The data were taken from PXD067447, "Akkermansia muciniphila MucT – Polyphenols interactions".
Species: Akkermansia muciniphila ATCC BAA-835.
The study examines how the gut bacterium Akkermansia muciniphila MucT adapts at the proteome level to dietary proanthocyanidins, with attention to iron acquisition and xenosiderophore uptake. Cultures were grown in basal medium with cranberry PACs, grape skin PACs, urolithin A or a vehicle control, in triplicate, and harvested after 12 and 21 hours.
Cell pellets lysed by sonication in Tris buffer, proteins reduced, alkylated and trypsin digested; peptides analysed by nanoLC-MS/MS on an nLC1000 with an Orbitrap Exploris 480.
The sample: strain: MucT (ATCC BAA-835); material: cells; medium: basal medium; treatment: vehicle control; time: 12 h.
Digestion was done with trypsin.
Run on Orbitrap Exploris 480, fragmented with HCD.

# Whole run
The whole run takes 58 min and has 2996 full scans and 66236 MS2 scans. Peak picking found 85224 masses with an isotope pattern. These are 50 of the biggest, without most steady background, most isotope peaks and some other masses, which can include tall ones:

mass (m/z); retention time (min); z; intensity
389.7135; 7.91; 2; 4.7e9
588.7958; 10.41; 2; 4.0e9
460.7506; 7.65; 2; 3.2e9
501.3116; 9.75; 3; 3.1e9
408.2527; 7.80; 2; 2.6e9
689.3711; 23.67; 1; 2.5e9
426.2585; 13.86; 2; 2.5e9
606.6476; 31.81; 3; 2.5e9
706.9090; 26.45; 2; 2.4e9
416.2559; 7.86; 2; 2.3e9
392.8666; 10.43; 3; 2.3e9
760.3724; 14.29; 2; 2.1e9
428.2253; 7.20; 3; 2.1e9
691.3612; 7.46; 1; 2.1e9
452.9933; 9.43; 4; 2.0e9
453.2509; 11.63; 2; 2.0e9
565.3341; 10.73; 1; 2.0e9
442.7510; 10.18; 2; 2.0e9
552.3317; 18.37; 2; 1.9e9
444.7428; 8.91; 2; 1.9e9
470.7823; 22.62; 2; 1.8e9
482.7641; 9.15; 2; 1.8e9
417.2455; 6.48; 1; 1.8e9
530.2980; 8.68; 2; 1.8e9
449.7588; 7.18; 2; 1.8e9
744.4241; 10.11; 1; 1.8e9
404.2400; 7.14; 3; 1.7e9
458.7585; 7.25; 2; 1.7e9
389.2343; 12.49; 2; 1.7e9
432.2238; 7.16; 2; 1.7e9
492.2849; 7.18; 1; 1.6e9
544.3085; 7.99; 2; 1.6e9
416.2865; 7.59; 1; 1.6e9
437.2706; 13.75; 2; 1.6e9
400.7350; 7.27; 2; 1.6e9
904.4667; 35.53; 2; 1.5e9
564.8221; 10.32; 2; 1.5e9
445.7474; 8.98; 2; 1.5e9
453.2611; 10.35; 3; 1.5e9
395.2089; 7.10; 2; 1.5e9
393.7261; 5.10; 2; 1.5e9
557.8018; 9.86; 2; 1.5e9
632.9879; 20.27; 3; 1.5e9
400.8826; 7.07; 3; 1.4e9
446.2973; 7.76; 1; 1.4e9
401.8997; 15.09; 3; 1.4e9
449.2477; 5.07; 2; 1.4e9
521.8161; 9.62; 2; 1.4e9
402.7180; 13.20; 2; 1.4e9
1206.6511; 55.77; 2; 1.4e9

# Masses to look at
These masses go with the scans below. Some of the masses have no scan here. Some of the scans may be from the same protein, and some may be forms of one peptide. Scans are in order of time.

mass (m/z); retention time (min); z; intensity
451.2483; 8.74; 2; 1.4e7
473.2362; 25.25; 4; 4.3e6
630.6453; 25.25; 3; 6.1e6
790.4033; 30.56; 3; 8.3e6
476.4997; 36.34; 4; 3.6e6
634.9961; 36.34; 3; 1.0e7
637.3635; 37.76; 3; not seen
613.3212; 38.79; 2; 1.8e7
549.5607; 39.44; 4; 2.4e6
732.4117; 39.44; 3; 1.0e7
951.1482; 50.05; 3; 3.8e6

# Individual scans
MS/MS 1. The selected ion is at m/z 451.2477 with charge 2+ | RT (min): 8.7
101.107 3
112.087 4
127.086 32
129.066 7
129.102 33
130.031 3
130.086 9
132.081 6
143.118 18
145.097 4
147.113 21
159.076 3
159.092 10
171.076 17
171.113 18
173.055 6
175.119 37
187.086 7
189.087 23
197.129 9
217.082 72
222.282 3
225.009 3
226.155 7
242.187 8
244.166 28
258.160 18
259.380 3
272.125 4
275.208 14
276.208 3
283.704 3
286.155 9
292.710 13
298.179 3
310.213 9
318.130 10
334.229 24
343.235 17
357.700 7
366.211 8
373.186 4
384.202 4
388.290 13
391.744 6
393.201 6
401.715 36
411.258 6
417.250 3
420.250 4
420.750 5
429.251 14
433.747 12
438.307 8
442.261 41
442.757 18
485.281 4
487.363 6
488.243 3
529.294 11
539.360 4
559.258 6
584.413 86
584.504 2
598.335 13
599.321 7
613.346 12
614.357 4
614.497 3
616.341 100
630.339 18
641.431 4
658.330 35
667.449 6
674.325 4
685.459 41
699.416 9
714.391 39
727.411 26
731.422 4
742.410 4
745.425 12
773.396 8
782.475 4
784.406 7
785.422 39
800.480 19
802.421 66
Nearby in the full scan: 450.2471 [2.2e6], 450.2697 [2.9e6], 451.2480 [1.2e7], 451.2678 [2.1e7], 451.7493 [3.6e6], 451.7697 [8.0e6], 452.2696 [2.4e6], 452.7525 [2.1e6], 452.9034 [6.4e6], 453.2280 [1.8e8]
Candidate: VWSREPK - 0.99
Identified fragments:
mz,ion
147.11,y1
244.17,y2
616.34,y5
802.42,y6
401.72,y6(2+)
286.16,b2
373.19,b3
658.33,b5
129.10,y1-H2O
130.09,y1-NH3
226.16,y2-H2O
598.34,y5-H2O
784.41,y6-H2O
393.20,y6-NH3(2+)
258.16,a2
630.34,a5
559.26,int(WSRE)
101.11,immonium K
112.09,immonium R-NH3
159.09,immonium W
Apparently also in the isolation window: TDTPVLKK, charge 2, m/z 451.27; its peaks: b2 217.08, y2 275.21, b3 318.13, y3 388.29, y4 487.36, y5 584.41, y6 685.46

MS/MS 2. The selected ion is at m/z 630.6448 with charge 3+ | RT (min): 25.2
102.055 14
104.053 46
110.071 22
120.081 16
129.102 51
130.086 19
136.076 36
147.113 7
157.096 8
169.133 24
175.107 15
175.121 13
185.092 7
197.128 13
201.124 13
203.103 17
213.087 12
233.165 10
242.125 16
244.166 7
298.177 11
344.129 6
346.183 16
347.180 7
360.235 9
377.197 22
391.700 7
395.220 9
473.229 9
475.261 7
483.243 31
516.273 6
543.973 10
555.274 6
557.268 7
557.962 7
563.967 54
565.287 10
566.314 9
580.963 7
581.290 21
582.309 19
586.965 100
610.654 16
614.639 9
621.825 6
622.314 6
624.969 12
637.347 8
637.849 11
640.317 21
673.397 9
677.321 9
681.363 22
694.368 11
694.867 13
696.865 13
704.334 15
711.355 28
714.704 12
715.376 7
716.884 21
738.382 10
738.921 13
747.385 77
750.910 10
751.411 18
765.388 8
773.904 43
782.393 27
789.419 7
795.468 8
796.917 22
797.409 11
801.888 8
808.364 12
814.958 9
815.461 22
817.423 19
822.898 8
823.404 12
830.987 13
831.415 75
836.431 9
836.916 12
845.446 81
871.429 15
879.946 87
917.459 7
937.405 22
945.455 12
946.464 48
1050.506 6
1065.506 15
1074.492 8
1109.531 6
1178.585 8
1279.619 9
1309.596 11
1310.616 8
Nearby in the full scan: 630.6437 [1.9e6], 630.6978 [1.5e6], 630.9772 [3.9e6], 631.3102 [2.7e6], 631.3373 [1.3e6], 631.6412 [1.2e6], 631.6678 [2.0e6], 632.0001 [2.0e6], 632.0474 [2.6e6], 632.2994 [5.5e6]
Candidate: MPDNATEKIRELDAMR - 0.99
Identified fragments:
mz,ion
175.12,y1
377.20,y3
566.31,y9(2+)
681.36,y11(2+)
716.88,y12(2+)
773.90,y13(2+)
516.27,y13(3+)
831.42,y14(2+)
879.95,y15(2+)
586.97,y15(3+)
344.13,b3
765.39,y13-NH3(2+)
822.90,y14-NH3(2+)
871.43,y15-NH3(2+)
624.97,parent-NH3(3+)
102.06,immonium E
104.05,immonium M
823.40,y14-NH3(2+) 13C
Apparently also in the isolation window: TTPVTITLKEMSDDGKR, charge 3, m/z 631.33; its peaks: b2 203.10, y3 360.24, y4 475.26, y6 677.32, y7 808.36, y8 937.41, y9 1065.51, y10 1178.59

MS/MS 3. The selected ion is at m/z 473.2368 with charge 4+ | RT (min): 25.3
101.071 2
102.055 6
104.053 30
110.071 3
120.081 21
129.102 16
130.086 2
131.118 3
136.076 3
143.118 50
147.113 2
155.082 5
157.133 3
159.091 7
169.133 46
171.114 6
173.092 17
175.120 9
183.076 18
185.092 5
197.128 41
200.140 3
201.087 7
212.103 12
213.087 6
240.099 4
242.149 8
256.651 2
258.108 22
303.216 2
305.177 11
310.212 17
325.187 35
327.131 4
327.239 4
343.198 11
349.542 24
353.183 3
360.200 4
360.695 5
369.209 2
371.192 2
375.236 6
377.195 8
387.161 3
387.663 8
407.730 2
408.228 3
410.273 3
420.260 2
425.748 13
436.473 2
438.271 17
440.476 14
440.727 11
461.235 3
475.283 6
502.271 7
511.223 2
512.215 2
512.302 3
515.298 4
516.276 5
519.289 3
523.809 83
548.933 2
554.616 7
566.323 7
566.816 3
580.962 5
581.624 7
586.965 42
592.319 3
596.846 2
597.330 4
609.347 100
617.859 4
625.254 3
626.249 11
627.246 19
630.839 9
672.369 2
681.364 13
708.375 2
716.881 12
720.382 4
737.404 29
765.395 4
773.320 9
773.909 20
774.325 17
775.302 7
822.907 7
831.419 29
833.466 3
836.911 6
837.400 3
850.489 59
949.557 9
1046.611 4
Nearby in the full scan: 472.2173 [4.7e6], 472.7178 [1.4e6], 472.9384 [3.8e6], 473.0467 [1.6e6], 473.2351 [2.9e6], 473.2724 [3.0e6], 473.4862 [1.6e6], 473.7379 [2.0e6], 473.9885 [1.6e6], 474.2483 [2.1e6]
The same neutral mass as scan 2, in a different charge state and at about the same time. Recurring here: that scan's y3, y9(2+), y11(2+), y12(2+), y13(2+), y13(3+), y14(2+) and y15(3+).
Candidate: MPDNATEKIRELDAMR - 0.99
Identified fragments:
mz,ion
175.12,y1
377.20,y3
502.27,y8(2+)
566.32,y9(2+)
630.84,y10(2+)
681.36,y11(2+)
716.88,y12(2+)
773.91,y13(2+)
516.28,y13(3+)
831.42,y14(2+)
554.62,y14(3+)
586.97,y15(3+)
440.48,y15(4+)
672.37,y11-H2O(2+)
708.38,y12-NH3(2+)
765.40,y13-NH3(2+)
822.91,y14-NH3(2+)
102.06,immonium E
104.05,immonium M
440.73,y15(4+) 13C
Apparently also in the isolation window: EAGIPVLQPHSLR, charge 3, m/z 472.94; its peaks: b2 201.09, b3 258.11, b4 371.19, y3 375.24, y5 609.35, y6 737.40, y7 850.49, y8 949.56, y9 1046.61

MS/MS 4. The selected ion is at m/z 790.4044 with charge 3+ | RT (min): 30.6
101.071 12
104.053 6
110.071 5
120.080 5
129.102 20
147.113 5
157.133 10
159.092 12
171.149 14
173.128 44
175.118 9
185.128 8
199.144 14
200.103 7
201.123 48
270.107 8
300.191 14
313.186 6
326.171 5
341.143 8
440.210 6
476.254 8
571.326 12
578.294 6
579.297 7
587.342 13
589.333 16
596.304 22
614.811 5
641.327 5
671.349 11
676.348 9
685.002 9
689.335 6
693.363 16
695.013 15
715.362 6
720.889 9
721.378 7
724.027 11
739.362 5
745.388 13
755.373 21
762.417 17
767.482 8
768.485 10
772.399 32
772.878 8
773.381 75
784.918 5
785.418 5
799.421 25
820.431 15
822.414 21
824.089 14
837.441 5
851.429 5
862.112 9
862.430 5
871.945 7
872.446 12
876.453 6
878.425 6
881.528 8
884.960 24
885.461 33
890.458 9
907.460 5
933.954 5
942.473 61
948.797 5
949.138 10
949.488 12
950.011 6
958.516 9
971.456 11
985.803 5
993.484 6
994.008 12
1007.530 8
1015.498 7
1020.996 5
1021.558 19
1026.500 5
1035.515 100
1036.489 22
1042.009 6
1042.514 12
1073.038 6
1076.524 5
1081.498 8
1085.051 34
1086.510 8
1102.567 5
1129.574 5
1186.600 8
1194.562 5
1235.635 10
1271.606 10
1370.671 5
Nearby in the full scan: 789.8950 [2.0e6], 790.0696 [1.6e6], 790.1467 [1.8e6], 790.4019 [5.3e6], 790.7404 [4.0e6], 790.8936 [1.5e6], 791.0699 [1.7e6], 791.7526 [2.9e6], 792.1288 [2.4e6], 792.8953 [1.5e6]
Candidate: SLVWDEAQVLTGRDPDFHRK - 0.99
Identified fragments:
mz,ion
147.11,y1
587.34,y4
799.42,y6
614.81,y10(2+)
671.35,y11(2+)
720.89,y12(2+)
784.92,y13(2+)
820.43,y14(2+)
884.96,y15(2+)
942.47,y16(2+)
1035.52,y17(2+)
1085.05,y18(2+)
201.12,b2
300.19,b3
129.10,y1-H2O
876.45,y15-NH3(2+)
933.95,y16-NH3(2+)
1026.50,y17-H2O(2+)
1076.52,y18-NH3(2+)
173.13,a2
101.07,immonium Q
110.07,immonium H
120.08,immonium F
159.09,immonium W
785.42,y13(2+) 13C
885.46,y15(2+) 13C

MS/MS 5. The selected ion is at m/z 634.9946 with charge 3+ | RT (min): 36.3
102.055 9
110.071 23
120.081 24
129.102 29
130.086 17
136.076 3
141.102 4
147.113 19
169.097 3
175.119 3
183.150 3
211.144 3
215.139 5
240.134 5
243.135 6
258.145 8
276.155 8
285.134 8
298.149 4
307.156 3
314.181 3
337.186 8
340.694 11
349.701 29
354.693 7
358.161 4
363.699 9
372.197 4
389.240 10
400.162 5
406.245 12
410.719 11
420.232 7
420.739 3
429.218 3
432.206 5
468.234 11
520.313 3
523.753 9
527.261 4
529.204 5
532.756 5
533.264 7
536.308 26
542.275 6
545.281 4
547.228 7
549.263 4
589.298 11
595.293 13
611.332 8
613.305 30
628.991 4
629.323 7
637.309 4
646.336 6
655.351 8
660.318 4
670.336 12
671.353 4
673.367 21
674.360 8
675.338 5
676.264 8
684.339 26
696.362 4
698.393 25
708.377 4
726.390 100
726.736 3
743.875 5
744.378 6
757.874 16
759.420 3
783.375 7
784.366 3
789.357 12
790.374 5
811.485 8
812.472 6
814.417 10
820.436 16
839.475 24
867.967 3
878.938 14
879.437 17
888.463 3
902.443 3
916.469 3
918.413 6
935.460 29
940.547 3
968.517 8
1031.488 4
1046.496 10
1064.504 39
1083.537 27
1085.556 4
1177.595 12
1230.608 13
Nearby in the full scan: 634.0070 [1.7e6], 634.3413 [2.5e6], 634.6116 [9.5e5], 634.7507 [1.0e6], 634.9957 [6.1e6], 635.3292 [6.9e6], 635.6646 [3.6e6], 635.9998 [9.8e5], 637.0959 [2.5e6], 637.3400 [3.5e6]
Candidate: AGSRGPSLLEDFHFLEK - 0.99
Identified fragments:
mz,ion
147.11,y1
276.16,y2
389.24,y3
536.31,y4
673.37,y5
337.19,y5(2+)
820.44,y6
410.72,y6(2+)
935.46,y7
468.23,y7(2+)
1064.50,y8
532.76,y8(2+)
1177.60,y9
589.30,y9(2+)
916.47,y16(2+)
372.20,b4
429.22,b5
613.31,b7
307.16,b7(2+)
726.39,b8
363.70,b8(2+)
839.48,b9
968.52,b10
1083.54,b11
542.28,b11(2+)
1230.61,b12
684.34,b13(2+)
757.87,b14(2+)
814.42,b15(2+)
878.94,b16(2+)
129.10,y1-H2O
130.09,y1-NH3
258.15,y2-H2O
655.35,y5-H2O
1046.50,y8-H2O
523.75,y8-H2O(2+)
879.44,y15-NH3(2+)
595.29,b7-H2O
298.15,b7-H2O(2+)
708.38,b8-H2O
354.69,b8-H2O(2+)
533.26,b11-H2O(2+)
675.34,b13-H2O(2+)
698.39,a8
628.99,parent-H2O(3+)
629.32,parent-NH3(3+)
215.14,int(LE-CO)
243.14,int(LE)
285.13,int(FH)
358.16,int(LED)
400.16,int(DFH)
432.21,int(FHF)
527.26,int(HFLE)
529.20,int(EDFH)
547.23,int(DFHF)
102.06,immonium E
110.07,immonium H
120.08,immonium F

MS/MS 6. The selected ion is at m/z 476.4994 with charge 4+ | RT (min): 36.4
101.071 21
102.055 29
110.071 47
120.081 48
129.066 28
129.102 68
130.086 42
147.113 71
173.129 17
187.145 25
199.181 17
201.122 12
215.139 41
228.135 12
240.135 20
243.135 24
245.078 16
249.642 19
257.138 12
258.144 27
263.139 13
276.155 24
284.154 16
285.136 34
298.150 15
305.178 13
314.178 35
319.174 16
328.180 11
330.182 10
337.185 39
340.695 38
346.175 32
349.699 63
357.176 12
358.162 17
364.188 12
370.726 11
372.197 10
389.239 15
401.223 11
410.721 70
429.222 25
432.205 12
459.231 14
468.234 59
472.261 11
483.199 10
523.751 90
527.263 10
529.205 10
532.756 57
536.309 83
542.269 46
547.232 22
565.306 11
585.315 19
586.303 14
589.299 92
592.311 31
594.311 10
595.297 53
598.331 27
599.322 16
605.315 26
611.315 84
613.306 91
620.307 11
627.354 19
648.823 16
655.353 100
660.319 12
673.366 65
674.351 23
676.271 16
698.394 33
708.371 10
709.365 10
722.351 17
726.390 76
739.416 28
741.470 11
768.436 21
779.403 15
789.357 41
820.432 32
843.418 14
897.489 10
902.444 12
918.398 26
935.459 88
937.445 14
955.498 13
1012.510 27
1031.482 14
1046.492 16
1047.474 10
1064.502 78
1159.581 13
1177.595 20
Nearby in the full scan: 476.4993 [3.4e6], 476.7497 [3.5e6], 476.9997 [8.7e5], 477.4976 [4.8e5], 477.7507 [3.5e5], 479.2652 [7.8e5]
The same neutral mass as scan 5, at another charge and at about the same time. Shared peaks include that scan's y6, y6(2+), y7, y7(2+), y8, y8(2+), y9 and y9(2+).
Candidate: AGSRGPSLLEDFHFLEK - 0.99
Identified fragments:
mz,ion
147.11,y1
276.16,y2
389.24,y3
536.31,y4
673.37,y5
337.19,y5(2+)
820.43,y6
410.72,y6(2+)
935.46,y7
468.23,y7(2+)
1064.50,y8
532.76,y8(2+)
1177.60,y9
589.30,y9(2+)
592.31,y15(3+)
611.32,y16(3+)
129.07,b2
372.20,b4
429.22,b5
613.31,b7
726.39,b8
542.27,b11(2+)
129.10,y1-H2O
130.09,y1-NH3
258.14,y2-H2O
655.35,y5-H2O
328.18,y5-H2O(2+)
459.23,y7-H2O(2+)
1046.49,y8-H2O
1047.47,y8-NH3
523.75,y8-H2O(2+)
1159.58,y9-H2O
595.30,b7-H2O
298.15,b7-H2O(2+)
708.37,b8-H2O
709.37,b8-NH3
101.07,a2
401.22,a5
698.39,a8
173.13,int(SL-CO)
201.12,int(SL)
215.14,int(LE-CO)
243.14,int(LE)
245.08,int(ED)
257.14,int(FH-CO)
285.14,int(FH)
358.16,int(LED)
432.21,int(FHF)
527.26,int(HFLE)
529.21,int(EDFH)
547.23,int(DFHF)
102.06,immonium E
110.07,immonium H
120.08,immonium F

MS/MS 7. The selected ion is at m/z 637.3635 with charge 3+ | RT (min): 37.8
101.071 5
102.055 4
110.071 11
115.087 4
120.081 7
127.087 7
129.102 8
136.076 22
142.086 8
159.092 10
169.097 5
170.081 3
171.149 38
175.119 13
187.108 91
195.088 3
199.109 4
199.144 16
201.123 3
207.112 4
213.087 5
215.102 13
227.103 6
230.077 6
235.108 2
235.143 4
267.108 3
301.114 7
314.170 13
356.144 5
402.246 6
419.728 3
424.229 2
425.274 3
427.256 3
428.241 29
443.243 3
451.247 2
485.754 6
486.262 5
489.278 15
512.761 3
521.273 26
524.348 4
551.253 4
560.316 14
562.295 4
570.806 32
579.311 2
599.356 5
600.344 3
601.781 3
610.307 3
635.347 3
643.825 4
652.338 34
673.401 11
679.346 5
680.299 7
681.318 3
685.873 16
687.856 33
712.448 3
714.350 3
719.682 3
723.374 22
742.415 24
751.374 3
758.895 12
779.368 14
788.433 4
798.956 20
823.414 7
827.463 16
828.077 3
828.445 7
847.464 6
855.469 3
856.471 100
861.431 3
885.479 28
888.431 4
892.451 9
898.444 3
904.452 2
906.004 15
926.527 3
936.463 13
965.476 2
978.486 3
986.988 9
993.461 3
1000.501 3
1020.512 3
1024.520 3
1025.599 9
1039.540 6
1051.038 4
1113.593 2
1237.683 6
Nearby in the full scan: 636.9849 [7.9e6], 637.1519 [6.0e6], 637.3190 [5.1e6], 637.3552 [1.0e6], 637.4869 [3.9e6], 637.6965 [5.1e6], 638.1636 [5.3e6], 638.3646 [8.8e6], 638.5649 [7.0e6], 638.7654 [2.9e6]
Candidate: VVDLLTRIDPDLASGVAR - 0.99
Identified fragments:
mz,ion
175.12,y1
402.25,y4
489.28,y5
560.32,y6
673.40,y7
788.43,y8
885.48,y9
443.24,y9(2+)
1000.50,y10
1113.59,y11
635.35,y12(2+)
685.87,y13(2+)
742.42,y14(2+)
798.96,y15(2+)
856.47,y16(2+)
906.00,y17(2+)
199.14,b2
314.17,b3
427.26,b4
1025.60,b9
1237.68,b11
847.46,y16-H2O(2+)
171.15,a2

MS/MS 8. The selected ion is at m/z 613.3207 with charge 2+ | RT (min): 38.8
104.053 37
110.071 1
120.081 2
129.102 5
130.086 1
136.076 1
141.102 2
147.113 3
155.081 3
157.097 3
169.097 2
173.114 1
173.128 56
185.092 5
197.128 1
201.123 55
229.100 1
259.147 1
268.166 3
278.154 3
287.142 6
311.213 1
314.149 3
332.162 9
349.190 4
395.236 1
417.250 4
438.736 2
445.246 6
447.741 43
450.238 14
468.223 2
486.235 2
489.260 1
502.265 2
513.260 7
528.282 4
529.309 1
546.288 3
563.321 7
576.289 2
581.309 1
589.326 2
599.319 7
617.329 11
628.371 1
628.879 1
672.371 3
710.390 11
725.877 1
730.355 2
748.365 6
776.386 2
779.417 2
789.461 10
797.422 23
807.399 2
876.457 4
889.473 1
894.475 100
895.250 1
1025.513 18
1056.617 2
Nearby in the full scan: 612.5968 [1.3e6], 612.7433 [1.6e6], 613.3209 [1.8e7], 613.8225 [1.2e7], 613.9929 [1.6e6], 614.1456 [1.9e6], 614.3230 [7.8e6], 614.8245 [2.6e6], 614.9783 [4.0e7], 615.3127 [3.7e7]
Candidate: SLMPSFITAMK - 0.99
Identified fragments:
mz,ion
147.11,y1
278.15,y2
349.19,y3
450.24,y4
563.32,y5
710.39,y6
797.42,y7
894.48,y8
447.74,y8(2+)
1025.51,y9
513.26,y9(2+)
201.12,b2
332.16,b3
129.10,y1-H2O
130.09,y1-NH3
779.42,y7-H2O
876.46,y8-H2O
438.74,y8-H2O(2+)
173.13,a2
157.10,int(PS-CO)
185.09,int(PS)
229.10,int(MP)
445.25,int(PSFI)
546.29,int(PSFIT)
617.33,int(PSFITA)
104.05,immonium M
120.08,immonium F

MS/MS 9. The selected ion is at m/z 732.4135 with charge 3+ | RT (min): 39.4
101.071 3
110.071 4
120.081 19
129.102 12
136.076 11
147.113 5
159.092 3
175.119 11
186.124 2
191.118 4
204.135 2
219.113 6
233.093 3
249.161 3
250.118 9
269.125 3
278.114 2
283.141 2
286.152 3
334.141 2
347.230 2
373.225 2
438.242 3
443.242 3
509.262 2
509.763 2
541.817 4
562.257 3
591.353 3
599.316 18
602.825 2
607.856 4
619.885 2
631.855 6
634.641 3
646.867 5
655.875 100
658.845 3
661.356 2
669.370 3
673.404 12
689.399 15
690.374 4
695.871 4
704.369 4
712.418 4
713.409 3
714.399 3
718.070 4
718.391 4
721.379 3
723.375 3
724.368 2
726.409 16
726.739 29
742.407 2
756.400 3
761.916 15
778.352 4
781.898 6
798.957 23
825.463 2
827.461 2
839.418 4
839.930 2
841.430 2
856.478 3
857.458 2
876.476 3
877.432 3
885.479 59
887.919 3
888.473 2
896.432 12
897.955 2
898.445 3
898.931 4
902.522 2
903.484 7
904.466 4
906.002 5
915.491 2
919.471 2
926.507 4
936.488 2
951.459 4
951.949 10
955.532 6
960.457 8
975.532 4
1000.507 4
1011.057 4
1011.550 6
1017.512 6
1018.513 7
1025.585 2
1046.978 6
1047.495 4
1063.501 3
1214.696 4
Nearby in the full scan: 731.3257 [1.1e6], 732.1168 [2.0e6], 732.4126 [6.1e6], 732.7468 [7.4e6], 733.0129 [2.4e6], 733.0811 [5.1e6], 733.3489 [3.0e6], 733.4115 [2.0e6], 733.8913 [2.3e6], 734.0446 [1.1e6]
Against scan 7, this peptide measures about 285.15 Da heavier. Shared peaks include that scan's y7, y9, y9(2+), y10, y14(2+), y15(2+), y16(2+) and y17(2+). Moved by the same mass: that scan's b3 to 599.32 (b5 here).
Candidate: ERVVDLLTRIDPDLASGVAR - 0.99
Identified fragments:
mz,ion
175.12,y1
673.40,y7
885.48,y9
443.24,y9(2+)
1000.51,y10
742.41,y14(2+)
798.96,y15(2+)
856.48,y16(2+)
906.00,y17(2+)
955.53,y18(2+)
689.40,y19(3+)
286.15,b2
599.32,b5
541.82,b9(2+)
655.88,b11(2+)
761.92,b13(2+)
975.53,b18(2+)
1011.06,b19(2+)
269.13,b2-NH3
646.87,b11-H2O(2+)
888.47,b16-H2O(2+)
726.41,parent-H2O(3+)
726.74,parent-NH3(3+)
1011.55,b19(2+) 13C

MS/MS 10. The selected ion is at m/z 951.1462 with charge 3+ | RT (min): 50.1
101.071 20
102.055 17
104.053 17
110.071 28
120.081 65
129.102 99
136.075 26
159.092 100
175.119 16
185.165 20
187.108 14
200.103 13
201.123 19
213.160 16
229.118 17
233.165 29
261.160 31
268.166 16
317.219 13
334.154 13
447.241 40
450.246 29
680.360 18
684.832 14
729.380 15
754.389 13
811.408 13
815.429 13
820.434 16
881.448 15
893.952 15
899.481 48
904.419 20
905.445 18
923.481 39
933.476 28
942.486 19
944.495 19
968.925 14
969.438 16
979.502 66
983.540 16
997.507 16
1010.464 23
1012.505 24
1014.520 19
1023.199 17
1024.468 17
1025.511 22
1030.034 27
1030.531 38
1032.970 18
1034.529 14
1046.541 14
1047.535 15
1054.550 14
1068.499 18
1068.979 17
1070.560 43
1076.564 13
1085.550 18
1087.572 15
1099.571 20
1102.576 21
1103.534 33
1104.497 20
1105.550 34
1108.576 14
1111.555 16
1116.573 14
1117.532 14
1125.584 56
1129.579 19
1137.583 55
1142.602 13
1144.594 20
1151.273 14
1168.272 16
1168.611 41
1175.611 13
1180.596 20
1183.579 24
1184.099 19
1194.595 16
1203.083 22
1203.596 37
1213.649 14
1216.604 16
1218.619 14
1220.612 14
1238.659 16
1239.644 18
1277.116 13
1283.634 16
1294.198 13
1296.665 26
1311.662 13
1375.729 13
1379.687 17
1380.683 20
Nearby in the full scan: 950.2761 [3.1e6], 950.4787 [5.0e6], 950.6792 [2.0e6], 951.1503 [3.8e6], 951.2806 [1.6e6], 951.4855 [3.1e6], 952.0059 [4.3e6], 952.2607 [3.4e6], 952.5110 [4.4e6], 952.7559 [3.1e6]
Candidate: LFWMSQTPVEQEHIINAFSFELGK - 0.99
Identified fragments:
mz,ion
317.22,y3
680.36,y6
1012.51,y9
1125.58,y10
1238.66,y11
1375.73,y12
881.45,y15(2+)
979.50,y17(2+)
1030.03,y18(2+)
1137.58,y20(2+)
1203.08,y21(2+)
261.16,b2
447.24,b3
1203.60,b20(2+)
129.10,y1-H2O
187.11,y2-NH3
1108.58,y10-NH3
1085.55,y19-NH3(2+)
1194.60,b20-H2O(2+)
233.17,a2
101.07,immonium Q
102.06,immonium E
104.05,immonium M
110.07,immonium H
120.08,immonium F
159.09,immonium W
1030.53,y18(2+) 13C

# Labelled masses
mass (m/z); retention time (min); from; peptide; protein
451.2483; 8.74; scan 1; VWSREPK; Catalase (B2UPA8)
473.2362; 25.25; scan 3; MPDNATEKIRELDAMR; Catalase (B2UPA8)
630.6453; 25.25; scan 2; MPDNATEKIRELDAMR; Catalase (B2UPA8)
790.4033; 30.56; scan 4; SLVWDEAQVLTGRDPDFHRK; Catalase (B2UPA8)
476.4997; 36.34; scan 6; AGSRGPSLLEDFHFLEK; Catalase (B2UPA8)
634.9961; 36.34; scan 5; AGSRGPSLLEDFHFLEK; Catalase (B2UPA8)
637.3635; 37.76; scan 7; VVDLLTRIDPDLASGVAR; Catalase (B2UPA8)
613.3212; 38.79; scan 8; SLMPSFITAMK; Catalase (B2UPA8)
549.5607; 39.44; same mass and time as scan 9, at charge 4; ERVVDLLTRIDPDLASGVAR; Catalase (B2UPA8)
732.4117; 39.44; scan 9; ERVVDLLTRIDPDLASGVAR; Catalase (B2UPA8)
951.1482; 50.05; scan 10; LFWMSQTPVEQEHIINAFSFELGK; Catalase (B2UPA8)

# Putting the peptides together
- Scans 1, 2, 3, 4, 5, 6, 7, 8, 9 and 10: 8 peptides of Catalase (Amuc_2070, B2UPA8). These scans cover residues 55-70, 95-111, 299-318, 506-529, 537-556, 725-735 and 739-745 of its 751 residues.